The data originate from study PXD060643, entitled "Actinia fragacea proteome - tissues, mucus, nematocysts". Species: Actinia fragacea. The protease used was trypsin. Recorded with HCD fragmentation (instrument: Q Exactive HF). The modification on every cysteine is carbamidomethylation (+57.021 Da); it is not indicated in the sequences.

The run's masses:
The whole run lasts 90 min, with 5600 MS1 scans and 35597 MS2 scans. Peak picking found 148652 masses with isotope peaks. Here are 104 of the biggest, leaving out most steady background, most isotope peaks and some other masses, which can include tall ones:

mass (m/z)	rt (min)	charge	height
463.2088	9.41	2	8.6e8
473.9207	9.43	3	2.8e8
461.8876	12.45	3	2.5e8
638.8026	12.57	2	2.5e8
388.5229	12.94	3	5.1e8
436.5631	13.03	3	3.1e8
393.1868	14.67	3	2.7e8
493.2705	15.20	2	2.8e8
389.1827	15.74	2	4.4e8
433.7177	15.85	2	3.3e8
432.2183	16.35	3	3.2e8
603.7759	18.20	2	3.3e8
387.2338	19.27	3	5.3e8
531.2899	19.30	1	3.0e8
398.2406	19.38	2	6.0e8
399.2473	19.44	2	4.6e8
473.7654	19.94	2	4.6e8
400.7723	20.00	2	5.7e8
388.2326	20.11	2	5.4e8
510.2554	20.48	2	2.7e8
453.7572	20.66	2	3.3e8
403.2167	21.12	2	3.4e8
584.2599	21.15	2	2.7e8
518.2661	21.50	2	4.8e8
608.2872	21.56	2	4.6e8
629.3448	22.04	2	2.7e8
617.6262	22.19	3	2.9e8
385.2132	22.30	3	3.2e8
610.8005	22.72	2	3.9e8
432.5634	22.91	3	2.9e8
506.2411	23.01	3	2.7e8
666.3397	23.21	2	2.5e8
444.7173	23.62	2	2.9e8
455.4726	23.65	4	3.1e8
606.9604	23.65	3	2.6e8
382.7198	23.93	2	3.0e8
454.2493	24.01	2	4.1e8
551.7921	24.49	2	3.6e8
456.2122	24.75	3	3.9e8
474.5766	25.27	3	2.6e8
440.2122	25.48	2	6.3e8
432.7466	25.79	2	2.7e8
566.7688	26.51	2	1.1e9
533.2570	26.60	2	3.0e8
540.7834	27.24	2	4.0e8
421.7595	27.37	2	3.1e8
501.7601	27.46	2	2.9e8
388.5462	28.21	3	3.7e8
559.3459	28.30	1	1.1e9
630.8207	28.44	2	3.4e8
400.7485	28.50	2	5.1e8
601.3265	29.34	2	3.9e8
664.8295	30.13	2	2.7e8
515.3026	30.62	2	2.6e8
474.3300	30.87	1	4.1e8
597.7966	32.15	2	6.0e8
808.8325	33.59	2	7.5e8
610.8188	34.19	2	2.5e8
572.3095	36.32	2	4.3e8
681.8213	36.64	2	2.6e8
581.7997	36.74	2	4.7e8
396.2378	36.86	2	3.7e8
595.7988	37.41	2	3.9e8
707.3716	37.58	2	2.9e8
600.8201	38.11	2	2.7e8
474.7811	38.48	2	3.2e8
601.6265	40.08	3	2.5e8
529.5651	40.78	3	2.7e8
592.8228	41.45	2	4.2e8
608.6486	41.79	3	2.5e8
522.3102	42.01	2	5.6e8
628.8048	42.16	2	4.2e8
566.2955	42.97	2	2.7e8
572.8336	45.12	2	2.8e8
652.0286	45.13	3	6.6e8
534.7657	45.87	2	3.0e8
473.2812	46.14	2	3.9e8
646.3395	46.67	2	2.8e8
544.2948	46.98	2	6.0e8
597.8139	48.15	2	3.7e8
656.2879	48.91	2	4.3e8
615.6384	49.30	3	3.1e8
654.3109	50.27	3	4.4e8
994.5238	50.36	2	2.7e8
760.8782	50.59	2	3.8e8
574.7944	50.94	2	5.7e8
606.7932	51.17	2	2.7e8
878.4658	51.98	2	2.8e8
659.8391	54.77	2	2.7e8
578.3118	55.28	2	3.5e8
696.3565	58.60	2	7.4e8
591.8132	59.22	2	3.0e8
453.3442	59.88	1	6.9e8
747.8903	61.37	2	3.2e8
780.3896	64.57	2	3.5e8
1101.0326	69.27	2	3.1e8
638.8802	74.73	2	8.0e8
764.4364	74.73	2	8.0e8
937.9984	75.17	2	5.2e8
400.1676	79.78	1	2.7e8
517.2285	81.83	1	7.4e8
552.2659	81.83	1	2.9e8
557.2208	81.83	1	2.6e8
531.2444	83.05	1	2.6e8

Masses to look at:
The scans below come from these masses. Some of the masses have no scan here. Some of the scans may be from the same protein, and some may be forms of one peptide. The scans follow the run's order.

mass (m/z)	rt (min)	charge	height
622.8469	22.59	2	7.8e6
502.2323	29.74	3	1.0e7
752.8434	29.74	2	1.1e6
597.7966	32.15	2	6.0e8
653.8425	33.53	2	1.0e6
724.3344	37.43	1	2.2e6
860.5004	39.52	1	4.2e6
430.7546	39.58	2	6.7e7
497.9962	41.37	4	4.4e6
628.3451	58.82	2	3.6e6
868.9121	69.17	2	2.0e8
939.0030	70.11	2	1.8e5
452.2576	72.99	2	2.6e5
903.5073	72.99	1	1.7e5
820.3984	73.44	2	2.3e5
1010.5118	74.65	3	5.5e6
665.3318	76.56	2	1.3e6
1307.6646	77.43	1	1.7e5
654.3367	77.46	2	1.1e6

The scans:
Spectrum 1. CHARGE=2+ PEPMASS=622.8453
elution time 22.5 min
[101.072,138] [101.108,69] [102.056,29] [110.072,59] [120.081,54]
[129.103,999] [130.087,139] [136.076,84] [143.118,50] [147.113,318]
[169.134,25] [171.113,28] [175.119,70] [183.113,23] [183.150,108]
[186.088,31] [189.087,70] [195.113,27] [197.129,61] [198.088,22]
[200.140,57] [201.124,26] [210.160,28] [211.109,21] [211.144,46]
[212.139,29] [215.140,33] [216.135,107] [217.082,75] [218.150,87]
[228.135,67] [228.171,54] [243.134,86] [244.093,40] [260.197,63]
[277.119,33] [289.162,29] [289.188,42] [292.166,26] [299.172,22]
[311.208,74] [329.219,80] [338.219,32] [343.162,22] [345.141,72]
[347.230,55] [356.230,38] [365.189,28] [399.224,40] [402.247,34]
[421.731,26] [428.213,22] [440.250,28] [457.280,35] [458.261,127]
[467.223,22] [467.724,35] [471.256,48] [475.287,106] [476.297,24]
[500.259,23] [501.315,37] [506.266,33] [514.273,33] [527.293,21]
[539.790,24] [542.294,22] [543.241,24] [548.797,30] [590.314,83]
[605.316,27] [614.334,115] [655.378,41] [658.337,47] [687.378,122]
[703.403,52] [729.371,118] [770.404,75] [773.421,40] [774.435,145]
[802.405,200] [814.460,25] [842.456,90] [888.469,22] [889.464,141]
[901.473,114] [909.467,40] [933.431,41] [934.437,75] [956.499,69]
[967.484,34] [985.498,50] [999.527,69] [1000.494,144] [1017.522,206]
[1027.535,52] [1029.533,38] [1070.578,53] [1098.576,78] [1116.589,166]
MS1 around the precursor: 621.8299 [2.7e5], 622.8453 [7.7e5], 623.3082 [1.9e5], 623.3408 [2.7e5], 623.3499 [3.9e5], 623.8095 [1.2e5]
Assignment: unassigned

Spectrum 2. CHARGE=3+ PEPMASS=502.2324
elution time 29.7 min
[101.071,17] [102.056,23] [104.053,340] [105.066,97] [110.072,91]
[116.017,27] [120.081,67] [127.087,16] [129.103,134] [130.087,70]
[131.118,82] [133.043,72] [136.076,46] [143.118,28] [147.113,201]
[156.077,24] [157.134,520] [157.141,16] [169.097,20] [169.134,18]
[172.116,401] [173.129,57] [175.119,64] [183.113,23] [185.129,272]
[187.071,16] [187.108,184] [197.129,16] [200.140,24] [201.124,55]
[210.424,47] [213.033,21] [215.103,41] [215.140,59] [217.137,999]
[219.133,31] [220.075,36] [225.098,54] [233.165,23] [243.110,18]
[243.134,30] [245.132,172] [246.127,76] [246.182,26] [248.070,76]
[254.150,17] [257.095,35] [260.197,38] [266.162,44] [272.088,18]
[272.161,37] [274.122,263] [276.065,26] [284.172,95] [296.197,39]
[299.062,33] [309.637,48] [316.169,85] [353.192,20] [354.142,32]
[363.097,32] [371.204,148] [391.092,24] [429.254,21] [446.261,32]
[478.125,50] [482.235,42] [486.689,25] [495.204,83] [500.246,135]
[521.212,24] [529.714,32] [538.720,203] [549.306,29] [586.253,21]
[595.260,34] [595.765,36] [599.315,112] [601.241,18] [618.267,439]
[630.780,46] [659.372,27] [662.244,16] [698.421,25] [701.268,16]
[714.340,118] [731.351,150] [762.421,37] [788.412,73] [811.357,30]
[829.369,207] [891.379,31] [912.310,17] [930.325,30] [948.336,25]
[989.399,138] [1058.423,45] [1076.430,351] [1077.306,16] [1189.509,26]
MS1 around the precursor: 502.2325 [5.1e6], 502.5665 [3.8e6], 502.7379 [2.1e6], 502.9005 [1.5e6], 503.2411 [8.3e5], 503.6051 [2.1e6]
Assignment: MIALSCDDVESHK
Reliability: secure
Fragment matches: 147.113 (y1), 284.172 (y2), 371.204 (y3), 500.246 (y4), 599.315 (y5), 714.340 (y6), 829.369 (y7), 989.399 (y8), 495.204 (y8^2+), 1076.430 (y9), 538.720 (y9^2+), 1189.509 (y10), 595.260 (y10^2+), 630.780 (y11^2+), 245.132 (b2), 316.169 (b3), 429.254 (b4), 129.103 (y1-H2O), 130.087 (y1-NH3), 266.162 (y2-H2O), 353.192 (y3-H2O), 482.235 (y4-H2O), 811.357 (y7-H2O), 486.689 (y8-NH3^2+), 1058.423 (y9-H2O), 529.714 (y9-H2O^2+), 586.253 (y10-H2O^2+), 217.137 (a2), 157.134 (int(IA-CO)), 173.129 (int(LS-CO)), 183.113 (int(LS-H2O)), 185.129 (int(IA)), 187.108 (int(DV-CO)), 201.124 (int(LS)), 215.103 (int(DV)), 220.075 (int(SC-CO)), 225.098 (int(SH)), 248.070 (int(SC)), 254.150 (int(ALS-H2O)), 272.161 (int(ALS)), 276.065 (int(CD)), 354.142 (int(ESH)), 363.097 (int(SCD)), 391.092 (int(CDD)), 478.125 (int(SCDD)), 102.056 (immonium E), 104.053 (immonium M), 110.072 (immonium H), 133.043 (immonium C(cam)), 595.765 (y10^2+ 13C)

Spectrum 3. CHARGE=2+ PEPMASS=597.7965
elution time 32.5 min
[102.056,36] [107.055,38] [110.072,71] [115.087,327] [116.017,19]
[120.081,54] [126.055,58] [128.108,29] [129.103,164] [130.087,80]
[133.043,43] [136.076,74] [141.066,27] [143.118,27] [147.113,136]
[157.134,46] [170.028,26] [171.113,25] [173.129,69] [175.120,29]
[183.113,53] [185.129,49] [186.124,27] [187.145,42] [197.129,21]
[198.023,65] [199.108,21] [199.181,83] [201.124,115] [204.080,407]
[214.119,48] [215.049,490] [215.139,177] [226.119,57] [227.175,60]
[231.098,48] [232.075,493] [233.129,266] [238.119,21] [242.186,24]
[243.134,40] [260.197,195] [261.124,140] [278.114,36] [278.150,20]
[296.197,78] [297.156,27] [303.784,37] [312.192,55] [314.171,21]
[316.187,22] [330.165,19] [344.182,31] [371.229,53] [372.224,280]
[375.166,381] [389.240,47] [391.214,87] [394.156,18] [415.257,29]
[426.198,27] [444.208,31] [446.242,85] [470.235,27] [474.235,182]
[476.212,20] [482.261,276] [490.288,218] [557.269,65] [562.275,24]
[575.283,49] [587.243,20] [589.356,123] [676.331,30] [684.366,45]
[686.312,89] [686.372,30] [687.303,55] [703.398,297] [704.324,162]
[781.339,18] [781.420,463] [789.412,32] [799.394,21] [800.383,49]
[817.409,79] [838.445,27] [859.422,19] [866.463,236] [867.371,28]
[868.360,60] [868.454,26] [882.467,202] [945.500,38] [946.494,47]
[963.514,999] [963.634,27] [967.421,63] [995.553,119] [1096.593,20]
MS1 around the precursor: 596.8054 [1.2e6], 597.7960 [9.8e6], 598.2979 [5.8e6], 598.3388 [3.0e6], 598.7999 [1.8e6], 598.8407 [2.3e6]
Assignment: unassigned

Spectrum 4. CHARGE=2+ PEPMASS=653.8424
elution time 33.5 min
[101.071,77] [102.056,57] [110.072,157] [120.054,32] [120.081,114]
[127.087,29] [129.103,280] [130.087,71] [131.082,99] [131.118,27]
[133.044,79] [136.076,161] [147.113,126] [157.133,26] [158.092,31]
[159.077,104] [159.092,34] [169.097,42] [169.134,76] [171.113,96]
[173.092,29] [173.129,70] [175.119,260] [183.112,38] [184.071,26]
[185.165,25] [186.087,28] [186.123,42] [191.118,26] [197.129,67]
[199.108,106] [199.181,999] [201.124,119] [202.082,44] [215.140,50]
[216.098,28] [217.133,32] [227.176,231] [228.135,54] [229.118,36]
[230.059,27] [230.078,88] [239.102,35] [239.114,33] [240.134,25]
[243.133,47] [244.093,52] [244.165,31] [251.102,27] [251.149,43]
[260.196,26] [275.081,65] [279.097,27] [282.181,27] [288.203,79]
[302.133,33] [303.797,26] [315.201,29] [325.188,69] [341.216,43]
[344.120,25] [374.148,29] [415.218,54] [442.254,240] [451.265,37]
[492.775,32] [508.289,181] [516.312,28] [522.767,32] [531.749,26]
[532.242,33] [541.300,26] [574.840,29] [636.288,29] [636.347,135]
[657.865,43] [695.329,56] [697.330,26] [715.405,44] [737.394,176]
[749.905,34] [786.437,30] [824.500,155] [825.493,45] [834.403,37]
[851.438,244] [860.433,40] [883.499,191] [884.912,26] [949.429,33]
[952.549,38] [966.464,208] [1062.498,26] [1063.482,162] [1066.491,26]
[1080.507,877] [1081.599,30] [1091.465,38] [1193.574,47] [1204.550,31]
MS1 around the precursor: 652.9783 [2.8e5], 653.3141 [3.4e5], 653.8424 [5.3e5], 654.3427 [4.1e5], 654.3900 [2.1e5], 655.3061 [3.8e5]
Assignment: LINDNTQGYLR
Reliability: secure
Fragment matches: 175.119 (y1), 288.203 (y2), 451.265 (y3), 508.289 (y4), 636.347 (y5), 737.394 (y6), 851.438 (y7), 966.464 (y8), 1080.507 (y9), 227.176 (b2), 341.216 (b3), 158.092 (y1-NH3), 834.403 (y7-NH3), 949.429 (y8-NH3), 1062.498 (y9-H2O), 1063.482 (y9-NH3), 531.749 (y9-H2O^2+), 532.242 (y9-NH3^2+), 199.181 (a2), 186.087 (int(QG)), 202.082 (int(ND-CO)), 216.098 (int(NT)), 228.135 (int(IN)), 230.078 (int(ND)), 344.120 (int(NDN)), 101.071 (immonium Q), 136.076 (immonium Y)

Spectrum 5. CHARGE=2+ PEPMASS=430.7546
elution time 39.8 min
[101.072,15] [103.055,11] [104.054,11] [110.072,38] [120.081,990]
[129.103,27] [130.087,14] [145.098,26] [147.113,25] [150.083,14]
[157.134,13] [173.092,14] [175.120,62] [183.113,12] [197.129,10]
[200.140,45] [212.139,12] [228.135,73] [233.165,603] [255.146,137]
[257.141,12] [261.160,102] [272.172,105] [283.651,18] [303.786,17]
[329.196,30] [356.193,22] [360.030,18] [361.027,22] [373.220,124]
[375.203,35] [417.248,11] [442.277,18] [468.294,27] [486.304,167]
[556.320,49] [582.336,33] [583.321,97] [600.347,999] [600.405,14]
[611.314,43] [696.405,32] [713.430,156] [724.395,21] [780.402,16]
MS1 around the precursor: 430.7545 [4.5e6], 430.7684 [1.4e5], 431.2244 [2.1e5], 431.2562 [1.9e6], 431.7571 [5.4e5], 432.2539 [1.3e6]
Assignment: FLNLTPR
Reliability: secure
Fragment matches: 175.120 (y1), 272.172 (y2), 373.220 (y3), 486.304 (y4), 600.347 (y5), 713.430 (y6), 261.160 (b2), 375.203 (b3), 255.146 (y2-NH3), 356.193 (y3-NH3), 468.294 (y4-H2O), 582.336 (y5-H2O), 583.321 (y5-NH3), 696.405 (y6-NH3), 233.165 (a2), 200.140 (int(LN-CO)), 228.135 (int(LN)), 120.081 (immonium F)

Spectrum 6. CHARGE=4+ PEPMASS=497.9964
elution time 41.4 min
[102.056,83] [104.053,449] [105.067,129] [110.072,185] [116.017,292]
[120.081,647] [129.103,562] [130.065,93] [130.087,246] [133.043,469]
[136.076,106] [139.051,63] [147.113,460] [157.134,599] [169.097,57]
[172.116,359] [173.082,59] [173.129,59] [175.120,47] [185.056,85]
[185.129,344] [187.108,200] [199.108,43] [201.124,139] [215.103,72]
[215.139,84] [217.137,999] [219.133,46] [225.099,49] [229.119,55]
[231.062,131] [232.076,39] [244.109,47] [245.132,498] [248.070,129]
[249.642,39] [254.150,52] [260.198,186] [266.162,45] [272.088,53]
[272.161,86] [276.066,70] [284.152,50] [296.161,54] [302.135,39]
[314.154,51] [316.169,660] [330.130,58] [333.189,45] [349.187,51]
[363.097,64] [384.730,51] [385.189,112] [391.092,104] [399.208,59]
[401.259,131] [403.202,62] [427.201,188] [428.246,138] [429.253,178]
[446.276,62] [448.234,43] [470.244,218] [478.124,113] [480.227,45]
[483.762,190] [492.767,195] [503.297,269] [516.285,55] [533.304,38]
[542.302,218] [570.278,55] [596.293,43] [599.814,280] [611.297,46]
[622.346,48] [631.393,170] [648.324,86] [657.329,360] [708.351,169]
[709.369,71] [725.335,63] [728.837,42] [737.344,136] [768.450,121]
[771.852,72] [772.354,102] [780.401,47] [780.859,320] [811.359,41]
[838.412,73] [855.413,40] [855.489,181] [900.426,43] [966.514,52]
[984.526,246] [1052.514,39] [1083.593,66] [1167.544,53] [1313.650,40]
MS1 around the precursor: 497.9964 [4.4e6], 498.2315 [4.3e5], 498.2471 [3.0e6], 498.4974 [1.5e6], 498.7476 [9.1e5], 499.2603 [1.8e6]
Against scan 2, this peptide measures about 484.28 Da heavier. Shared peaks include that scan's b2, b3, b4 and y1. Shifted by that mass: scan 2's y2 to 768.450 (y6 here), y3 to 855.489 (y7 here), y4 to 984.526 (y8 here), y5 to 1083.593 (y9 here), y7 to 1313.650 (y11 here).
Assignment: MIALSCDDVESHKGWIK
Reliability: secure
Fragment matches: 147.113 (y1), 260.198 (y2), 446.276 (y3), 503.297 (y4), 631.393 (y5), 768.450 (y6), 384.730 (y6^2+), 855.489 (y7), 428.246 (y7^2+), 984.526 (y8), 492.767 (y8^2+), 1083.593 (y9), 542.302 (y9^2+), 599.814 (y10^2+), 1313.650 (y11), 657.329 (y11^2+), 737.344 (y12^2+), 780.859 (y13^2+), 245.132 (b2), 316.169 (b3), 429.253 (b4), 516.285 (b5), 772.354 (b14^2+), 129.103 (y1-H2O), 130.087 (y1-NH3), 966.514 (y8-H2O), 483.762 (y8-H2O^2+), 648.324 (y11-H2O^2+), 728.837 (y12-NH3^2+), 771.852 (y13-H2O^2+), 217.137 (a2), 401.259 (a4), 157.134 (int(IA-CO)), 173.129 (int(LS-CO)), 185.129 (int(IA)), 187.108 (int(DV-CO)), 201.124 (int(LS)), 215.103 (int(DV)), 225.099 (int(SH)), 229.119 (int(VE)), 231.062 (int(DD)), 244.109 (int(GW)), 248.070 (int(SC)), 254.150 (int(ALS-H2O)), 266.162 (int(HK)), 272.161 (int(ALS)), 276.066 (int(CD)), 330.130 (int(DDV)), 363.097 (int(SCD)), 391.092 (int(CDD)), 478.124 (int(SCDD)), 102.056 (immonium E), 104.053 (immonium M), 110.072 (immonium H), 133.043 (immonium C(cam))

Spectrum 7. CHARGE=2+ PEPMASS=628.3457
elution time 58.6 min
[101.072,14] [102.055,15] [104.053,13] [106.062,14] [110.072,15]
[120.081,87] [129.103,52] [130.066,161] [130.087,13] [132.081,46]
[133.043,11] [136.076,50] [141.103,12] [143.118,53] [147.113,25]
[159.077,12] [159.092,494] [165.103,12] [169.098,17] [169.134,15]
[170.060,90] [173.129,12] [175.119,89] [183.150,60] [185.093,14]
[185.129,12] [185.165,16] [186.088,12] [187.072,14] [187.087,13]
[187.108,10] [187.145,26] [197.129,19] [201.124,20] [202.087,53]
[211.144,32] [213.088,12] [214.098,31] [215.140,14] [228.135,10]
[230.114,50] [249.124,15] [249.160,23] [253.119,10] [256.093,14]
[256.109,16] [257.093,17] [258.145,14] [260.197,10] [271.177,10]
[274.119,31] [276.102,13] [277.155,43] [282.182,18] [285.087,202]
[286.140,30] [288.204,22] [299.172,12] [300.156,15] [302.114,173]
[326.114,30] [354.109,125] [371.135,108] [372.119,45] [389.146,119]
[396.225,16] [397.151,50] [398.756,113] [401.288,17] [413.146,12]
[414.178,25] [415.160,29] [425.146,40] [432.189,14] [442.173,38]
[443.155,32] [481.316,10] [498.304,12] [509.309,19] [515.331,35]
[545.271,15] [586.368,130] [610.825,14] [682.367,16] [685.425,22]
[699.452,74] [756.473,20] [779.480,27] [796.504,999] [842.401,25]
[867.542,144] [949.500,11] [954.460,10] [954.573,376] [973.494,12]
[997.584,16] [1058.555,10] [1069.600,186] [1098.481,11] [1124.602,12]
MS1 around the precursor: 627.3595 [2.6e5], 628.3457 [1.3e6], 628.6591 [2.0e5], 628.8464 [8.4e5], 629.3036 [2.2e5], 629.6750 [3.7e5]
Assignment: WDSAPIANIIR
Reliability: secure
Fragment matches: 175.119 (y1), 288.204 (y2), 401.288 (y3), 515.331 (y4), 586.368 (y5), 699.452 (y6), 796.504 (y7), 398.756 (y7^2+), 867.542 (y8), 954.573 (y9), 1069.600 (y10), 302.114 (b2), 389.146 (b3), 271.177 (y2-NH3), 498.304 (y4-NH3), 779.480 (y7-NH3), 371.135 (b3-H2O), 442.173 (b4-H2O), 274.119 (a2), 141.103 (int(AP-CO)), 159.077 (int(SA)), 169.098 (int(AP)), 183.150 (int(PI-CO)), 185.129 (int(IA)), 186.088 (int(AN)), 211.144 (int(PI)), 228.135 (int(NI)), 282.182 (int(API)), 299.172 (int(IAN)), 396.225 (int(PIAN)), 509.309 (int(PIANI)), 159.092 (immonium W)

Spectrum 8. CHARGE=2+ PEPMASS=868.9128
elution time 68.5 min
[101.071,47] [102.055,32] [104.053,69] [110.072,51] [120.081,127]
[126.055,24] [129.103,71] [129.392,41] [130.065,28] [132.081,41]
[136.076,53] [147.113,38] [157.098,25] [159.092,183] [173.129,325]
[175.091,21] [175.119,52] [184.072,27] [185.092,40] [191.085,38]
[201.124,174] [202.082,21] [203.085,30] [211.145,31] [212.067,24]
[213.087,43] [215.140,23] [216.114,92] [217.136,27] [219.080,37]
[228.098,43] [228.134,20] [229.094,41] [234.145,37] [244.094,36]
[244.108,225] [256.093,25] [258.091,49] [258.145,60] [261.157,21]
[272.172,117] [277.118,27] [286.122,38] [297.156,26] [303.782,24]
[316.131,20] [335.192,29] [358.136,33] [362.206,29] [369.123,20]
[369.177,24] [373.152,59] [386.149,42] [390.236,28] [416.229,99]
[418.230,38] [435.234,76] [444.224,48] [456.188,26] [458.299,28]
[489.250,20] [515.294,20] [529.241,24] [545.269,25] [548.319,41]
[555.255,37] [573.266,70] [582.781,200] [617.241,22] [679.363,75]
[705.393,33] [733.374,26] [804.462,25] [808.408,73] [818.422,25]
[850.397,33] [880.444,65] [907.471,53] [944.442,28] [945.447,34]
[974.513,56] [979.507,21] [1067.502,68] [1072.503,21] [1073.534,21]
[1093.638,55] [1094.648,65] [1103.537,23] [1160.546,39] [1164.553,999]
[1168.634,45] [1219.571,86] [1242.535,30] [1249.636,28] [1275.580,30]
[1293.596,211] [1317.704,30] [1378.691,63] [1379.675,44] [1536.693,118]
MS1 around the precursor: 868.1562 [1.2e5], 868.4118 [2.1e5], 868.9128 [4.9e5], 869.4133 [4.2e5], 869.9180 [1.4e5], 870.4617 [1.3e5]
Assignment: AMNSIFQSFNNFTSK as its M+1 isotope
Reliability: favoured
Fragment matches: 147.113 (y1), 234.145 (y2), 335.192 (y3), 944.442 (y8), 1072.503 (y9), 1219.571 (y10), 203.085 (b2), 129.103 (y1-H2O), 386.149 (b4-H2O), 175.091 (a2), 101.071 (immonium Q), 104.053 (immonium M), 120.081 (immonium F), 945.447 (y8 13C)

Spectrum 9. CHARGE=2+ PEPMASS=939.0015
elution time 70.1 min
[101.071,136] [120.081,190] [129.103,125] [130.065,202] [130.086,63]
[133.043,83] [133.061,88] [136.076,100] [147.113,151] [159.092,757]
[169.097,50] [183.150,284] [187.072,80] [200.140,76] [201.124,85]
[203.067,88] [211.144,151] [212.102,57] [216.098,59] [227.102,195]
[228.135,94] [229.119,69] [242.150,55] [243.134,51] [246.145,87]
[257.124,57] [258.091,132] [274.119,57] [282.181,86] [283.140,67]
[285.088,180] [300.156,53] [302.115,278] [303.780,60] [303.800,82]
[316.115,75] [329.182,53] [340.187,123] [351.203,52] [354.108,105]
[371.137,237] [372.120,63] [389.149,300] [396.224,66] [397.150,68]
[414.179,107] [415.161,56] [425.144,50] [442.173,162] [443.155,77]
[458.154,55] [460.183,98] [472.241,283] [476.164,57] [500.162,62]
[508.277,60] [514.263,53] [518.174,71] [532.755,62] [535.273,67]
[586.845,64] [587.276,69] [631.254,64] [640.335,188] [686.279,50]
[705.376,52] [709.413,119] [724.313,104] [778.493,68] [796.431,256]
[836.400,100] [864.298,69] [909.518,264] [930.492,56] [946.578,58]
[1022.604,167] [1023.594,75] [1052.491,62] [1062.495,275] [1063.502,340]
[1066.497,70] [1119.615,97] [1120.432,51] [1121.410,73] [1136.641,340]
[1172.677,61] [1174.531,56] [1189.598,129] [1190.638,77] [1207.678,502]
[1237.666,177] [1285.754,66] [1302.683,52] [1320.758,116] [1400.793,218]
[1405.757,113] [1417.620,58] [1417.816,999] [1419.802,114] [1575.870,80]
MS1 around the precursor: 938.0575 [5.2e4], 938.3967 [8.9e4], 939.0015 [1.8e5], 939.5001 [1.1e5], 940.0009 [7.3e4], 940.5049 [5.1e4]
Compared with scan 7, the neutral mass is about 621.31 Da heavier. The peaks in common include scan 7's b2 and b3. Shifted by that mass: scan 7's y1 to 796.431 (y7 here), y2 to 909.518 (y8 here), y3 to 1022.604 (y9 here), y4 to 1136.641 (y10 here), y5 to 1207.678 (y11 here).
Assignment: WDSAPIANIIRPAPELN
Reliability: secure
Fragment matches: 133.061 (y1), 246.145 (y2), 472.241 (y4), 640.335 (y6), 796.431 (y7), 909.518 (y8), 1022.604 (y9), 1136.641 (y10), 1207.678 (y11), 1320.758 (y12), 1417.816 (y13), 709.413 (y13^2+), 1575.870 (y15), 302.115 (b2), 389.149 (b3), 460.183 (b4), 1237.666 (b11), 1405.757 (b13), 228.135 (y2-H2O), 229.119 (y2-NH3), 1119.615 (y10-NH3), 1400.793 (y13-NH3), 371.137 (b3-H2O), 442.173 (b4-H2O), 274.119 (a2), 930.492 (parent-NH3^2+), 169.097 (int(AP)), 183.150 (int(PI-CO)), 203.067 (int(DS)), 211.144 (int(PI)), 227.102 (int(PE)), 243.134 (int(EL)), 282.181 (int(API)), 340.187 (int(PEL)), 396.224 (int(PIAN)), 508.277 (int(PAPEL)), 159.092 (immonium W)

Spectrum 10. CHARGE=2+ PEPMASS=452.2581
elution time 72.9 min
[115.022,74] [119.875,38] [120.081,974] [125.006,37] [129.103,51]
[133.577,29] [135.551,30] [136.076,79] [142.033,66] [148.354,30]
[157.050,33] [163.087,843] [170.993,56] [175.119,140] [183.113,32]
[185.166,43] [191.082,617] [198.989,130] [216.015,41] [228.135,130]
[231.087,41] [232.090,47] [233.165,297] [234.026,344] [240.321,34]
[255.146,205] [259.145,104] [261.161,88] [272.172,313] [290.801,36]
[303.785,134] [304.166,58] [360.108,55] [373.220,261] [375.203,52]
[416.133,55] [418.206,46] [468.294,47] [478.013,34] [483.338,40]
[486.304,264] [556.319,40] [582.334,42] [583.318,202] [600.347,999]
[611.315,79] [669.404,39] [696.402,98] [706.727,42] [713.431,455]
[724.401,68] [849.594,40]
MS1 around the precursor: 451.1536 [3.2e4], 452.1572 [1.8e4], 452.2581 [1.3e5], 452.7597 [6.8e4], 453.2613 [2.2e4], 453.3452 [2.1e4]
Against scan 5, the neutral mass is about 43.01 Da heavier. Shared peaks include that scan's y1, y2, y3, y4, y5 and y6. Moved by the same mass: that scan's b2 to 304.166, b3 to 418.206.
Assignment: [+43.0058]-FLNLTPR
Reliability: probable
Fragment matches: 175.119 (y1), 272.172 (y2), 373.220 (y3), 486.304 (y4), 600.347 (y5), 713.431 (y6), 191.082 (b1), 304.166 (b2), 418.206 (b3), 255.146 (y2-NH3), 468.294 (y4-H2O), 582.334 (y5-H2O), 583.318 (y5-NH3), 696.402 (y6-NH3), 163.087 (a1), 228.135 (int(LN)), 120.081 (immonium F)

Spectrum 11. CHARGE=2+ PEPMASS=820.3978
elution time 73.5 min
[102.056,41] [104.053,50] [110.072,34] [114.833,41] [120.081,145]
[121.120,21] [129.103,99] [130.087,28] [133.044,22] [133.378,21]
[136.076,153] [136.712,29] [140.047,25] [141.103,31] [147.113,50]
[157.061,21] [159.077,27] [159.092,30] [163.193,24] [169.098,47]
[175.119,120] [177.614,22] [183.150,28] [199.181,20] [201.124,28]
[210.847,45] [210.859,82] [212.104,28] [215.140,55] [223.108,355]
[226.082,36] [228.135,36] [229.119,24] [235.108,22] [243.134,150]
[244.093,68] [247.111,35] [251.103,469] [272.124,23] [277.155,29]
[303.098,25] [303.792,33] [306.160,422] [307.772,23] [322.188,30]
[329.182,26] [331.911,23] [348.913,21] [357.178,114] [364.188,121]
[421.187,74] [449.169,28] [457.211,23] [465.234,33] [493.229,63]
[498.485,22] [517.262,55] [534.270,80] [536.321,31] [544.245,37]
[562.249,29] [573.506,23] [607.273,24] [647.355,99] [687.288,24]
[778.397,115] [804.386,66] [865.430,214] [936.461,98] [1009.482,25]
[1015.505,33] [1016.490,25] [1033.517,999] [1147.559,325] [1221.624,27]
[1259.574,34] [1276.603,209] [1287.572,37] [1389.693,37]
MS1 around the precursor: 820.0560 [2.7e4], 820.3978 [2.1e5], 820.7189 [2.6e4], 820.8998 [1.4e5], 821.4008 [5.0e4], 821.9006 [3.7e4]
Assignment: SYLENPASMLIDMR
Reliability: secure
Fragment matches: 175.119 (y1), 306.160 (y2), 421.187 (y3), 534.270 (y4), 647.355 (y5), 778.397 (y6), 865.430 (y7), 936.461 (y8), 1033.517 (y9), 517.262 (y9^2+), 1147.559 (y10), 1276.603 (y11), 1389.693 (y12), 251.103 (b2), 364.188 (b3), 493.229 (b4), 607.273 (b5), 1015.505 (y9-H2O), 1016.490 (y9-NH3), 1259.574 (y11-NH3), 223.108 (a2), 465.234 (a4), 141.103 (int(PA-CO)), 159.077 (int(AS)), 169.098 (int(PA)), 201.124 (int(ID-CO)), 212.104 (int(NP)), 215.140 (int(LE-CO)), 226.082 (int(EN-H2O)), 229.119 (int(ID)), 243.134 (int(LE)), 244.093 (int(EN)), 277.155 (int(YL)), 357.178 (int(LEN)), 102.056 (immonium E), 104.053 (immonium M), 136.076 (immonium Y)

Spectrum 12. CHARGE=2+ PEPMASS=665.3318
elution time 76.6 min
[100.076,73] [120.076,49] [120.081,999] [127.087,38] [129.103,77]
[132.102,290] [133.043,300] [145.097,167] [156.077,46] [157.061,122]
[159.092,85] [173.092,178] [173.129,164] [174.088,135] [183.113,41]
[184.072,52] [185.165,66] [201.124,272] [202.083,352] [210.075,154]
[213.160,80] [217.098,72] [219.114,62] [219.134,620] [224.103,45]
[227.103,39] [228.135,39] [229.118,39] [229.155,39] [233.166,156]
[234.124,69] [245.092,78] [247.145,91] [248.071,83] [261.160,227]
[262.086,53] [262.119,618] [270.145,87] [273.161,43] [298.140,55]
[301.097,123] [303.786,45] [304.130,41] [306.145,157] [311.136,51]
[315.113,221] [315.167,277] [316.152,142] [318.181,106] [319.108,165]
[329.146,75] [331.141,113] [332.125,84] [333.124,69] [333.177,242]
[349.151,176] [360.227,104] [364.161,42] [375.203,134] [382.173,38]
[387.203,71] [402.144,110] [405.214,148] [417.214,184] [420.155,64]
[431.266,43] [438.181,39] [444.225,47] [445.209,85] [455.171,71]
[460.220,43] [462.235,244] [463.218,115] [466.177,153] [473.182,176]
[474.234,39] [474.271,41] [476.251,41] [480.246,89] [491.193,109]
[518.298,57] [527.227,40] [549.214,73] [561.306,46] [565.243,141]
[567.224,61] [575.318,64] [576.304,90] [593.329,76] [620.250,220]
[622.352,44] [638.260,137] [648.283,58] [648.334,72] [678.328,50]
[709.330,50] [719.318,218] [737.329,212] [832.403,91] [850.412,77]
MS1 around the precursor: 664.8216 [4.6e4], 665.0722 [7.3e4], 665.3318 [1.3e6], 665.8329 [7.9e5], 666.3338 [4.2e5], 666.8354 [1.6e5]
Assignment: ATCSAFVIFNSL
Reliability: secure
Fragment matches: 132.102 (y1), 219.134 (y2), 333.177 (y3), 480.246 (y4), 593.329 (y5), 173.092 (b2), 333.124 (b3), 420.155 (b4), 491.193 (b5), 638.260 (b6), 737.329 (b7), 850.412 (b8), 201.124 (y2-H2O), 315.167 (y3-H2O), 316.152 (y3-NH3), 462.235 (y4-H2O), 463.218 (y4-NH3), 575.318 (y5-H2O), 576.304 (y5-NH3), 315.113 (b3-H2O), 402.144 (b4-H2O), 473.182 (b5-H2O), 620.250 (b6-H2O), 719.318 (b7-H2O), 832.403 (b8-H2O), 145.097 (a2), 709.330 (a7), 174.088 (int(NS-CO)), 184.072 (int(NS-H2O)), 185.165 (int(VI-CO)), 202.083 (int(NS)), 213.160 (int(VI)), 219.114 (int(AF)), 233.166 (int(IF-CO)), 234.124 (int(FN-CO)), 247.145 (int(FV)), 248.071 (int(CS)), 261.160 (int(IF)), 262.086 (int(TC)), 262.119 (int(FN)), 301.097 (int(CSA-H2O)), 306.145 (int(SAF)), 318.181 (int(AFV)), 319.108 (int(CSA)), 331.141 (int(FNS-H2O)), 349.151 (int(FNS)), 360.227 (int(FVI)), 375.203 (int(IFN)), 405.214 (int(SAFV)), 431.266 (int(AFVI)), 466.177 (int(CSAF)), 474.271 (int(VIFN)), 120.081 (immonium F), 133.043 (immonium C(cam))

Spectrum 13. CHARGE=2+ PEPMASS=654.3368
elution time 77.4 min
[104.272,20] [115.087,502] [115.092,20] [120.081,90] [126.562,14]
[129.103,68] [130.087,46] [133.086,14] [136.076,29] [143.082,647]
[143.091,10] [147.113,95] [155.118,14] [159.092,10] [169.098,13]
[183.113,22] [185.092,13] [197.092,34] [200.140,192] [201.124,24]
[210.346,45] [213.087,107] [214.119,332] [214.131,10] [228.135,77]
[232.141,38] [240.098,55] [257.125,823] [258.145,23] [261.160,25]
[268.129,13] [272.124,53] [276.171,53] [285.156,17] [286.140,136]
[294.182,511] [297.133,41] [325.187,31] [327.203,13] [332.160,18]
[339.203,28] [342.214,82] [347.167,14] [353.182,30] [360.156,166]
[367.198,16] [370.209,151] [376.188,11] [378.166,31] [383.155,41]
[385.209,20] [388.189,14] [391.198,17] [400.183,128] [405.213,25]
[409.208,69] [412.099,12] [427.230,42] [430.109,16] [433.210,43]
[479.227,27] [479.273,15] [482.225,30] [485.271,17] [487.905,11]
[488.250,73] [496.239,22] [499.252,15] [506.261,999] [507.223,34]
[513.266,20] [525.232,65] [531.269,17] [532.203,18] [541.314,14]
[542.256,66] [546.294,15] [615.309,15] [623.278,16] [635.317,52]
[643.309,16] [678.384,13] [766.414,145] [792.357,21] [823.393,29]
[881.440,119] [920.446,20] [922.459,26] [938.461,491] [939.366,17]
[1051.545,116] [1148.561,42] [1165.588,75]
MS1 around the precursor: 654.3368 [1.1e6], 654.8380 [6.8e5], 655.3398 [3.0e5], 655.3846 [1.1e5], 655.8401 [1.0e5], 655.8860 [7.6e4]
Assignment: [+43.0058]-VNLGDIFPDFK
Reliability: probable
Fragment matches: 147.113 (y1), 294.182 (y2), 409.208 (y3), 506.261 (y4), 766.414 (y6), 881.440 (y7), 938.461 (y8), 1051.545 (y9), 1165.588 (y10), 143.082 (b1), 257.125 (b2), 370.209 (b3), 427.230 (b4), 542.256 (b5), 129.103 (y1-H2O), 130.087 (y1-NH3), 276.171 (y2-H2O), 391.198 (y3-H2O), 488.250 (y4-H2O), 635.317 (y5-H2O), 920.446 (y8-H2O), 1148.561 (y10-NH3), 240.098 (b2-NH3), 353.182 (b3-NH3), 525.232 (b5-NH3), 115.087 (a1), 342.214 (a3), 185.092 (int(PD-CO)), 200.140 (int(NL-CO)), 213.087 (int(PD)), 228.135 (int(NL)), 261.160 (int(IF)), 285.156 (int(NLG)), 286.140 (int(LGD)), 360.156 (int(FPD)), 376.188 (int(DIF)), 400.183 (int(NLGD)), 433.210 (int(GDIF)), 507.223 (int(FPDF)), 120.081 (immonium F)

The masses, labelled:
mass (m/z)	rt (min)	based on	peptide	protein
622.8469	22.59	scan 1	no label	-
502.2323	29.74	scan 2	MIALSCDDVESHK	Peroxiredoxin-6-like (A0A6P8IU89)
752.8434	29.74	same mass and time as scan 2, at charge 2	MIALSCDDVESHK	Peroxiredoxin-6-like (A0A6P8IU89)
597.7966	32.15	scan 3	no label	-
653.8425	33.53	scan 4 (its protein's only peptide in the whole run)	LINDNTQGYLR	DnaJ homolog subfamily C member 3-like (A0A6P8GZ01) (rests on one peptide)
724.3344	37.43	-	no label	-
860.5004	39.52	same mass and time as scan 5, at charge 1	FLNLTPR	CSC1-like protein ERD4 (A0A6P8HWT3)
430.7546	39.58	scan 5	FLNLTPR	CSC1-like protein ERD4 (A0A6P8HWT3)
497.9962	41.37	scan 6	MIALSCDDVESHKGWIK	Peroxiredoxin-6-like (A0A6P8IU89)
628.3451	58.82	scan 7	WDSAPIANIIR	CSC1-like protein ERD4 (A0A6P8HWT3)
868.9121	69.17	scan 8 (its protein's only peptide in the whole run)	AMNSIFQSFNNFTSK as its M+1 isotope (uncertain)	Uncharacterized protein LOC116294313 isoform X1 (A0A6P8HYR3), if the peptide is right (rests on one peptide)
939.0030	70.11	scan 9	WDSAPIANIIRPAPELN	CSC1-like protein ERD4 (A0A6P8HWT3)
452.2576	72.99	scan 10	[+43.0058]-FLNLTPR	CSC1-like protein ERD4 (A0A6P8HWT3)
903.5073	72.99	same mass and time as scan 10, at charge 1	[+43.0058]-FLNLTPR	CSC1-like protein ERD4 (A0A6P8HWT3)
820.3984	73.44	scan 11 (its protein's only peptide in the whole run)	SYLENPASMLIDMR	Dihydrolipoamide acetyltransferase component of pyruvate dehydrogenase complex (A0A6P8IQC1) (rests on one peptide)
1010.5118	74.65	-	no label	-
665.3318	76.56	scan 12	ATCSAFVIFNSL	CSC1-like protein ERD4 (A0A6P8HWT3)
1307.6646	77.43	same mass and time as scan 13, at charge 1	[+43.0058]-VNLGDIFPDFK	Peroxiredoxin-6-like (A0A6P8IU89)
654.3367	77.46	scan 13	[+43.0058]-VNLGDIFPDFK	Peroxiredoxin-6-like (A0A6P8IU89)

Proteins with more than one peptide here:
- Scans 2, 6 and 13: 3 peptides of Peroxiredoxin-6-like (LOC116304834, A0A6P8IU89, Actinia tenebrosa). These scans cover residues 2-12 and 65-81 of its 218 residues.
- Scans 5, 7, 9, 10 and 12: 4 peptides of CSC1-like protein ERD4 (LOC116293718, A0A6P8HWT3, Actinia tenebrosa). These scans cover residues 298-309, 320-336 and 526-532 of its 729 residues.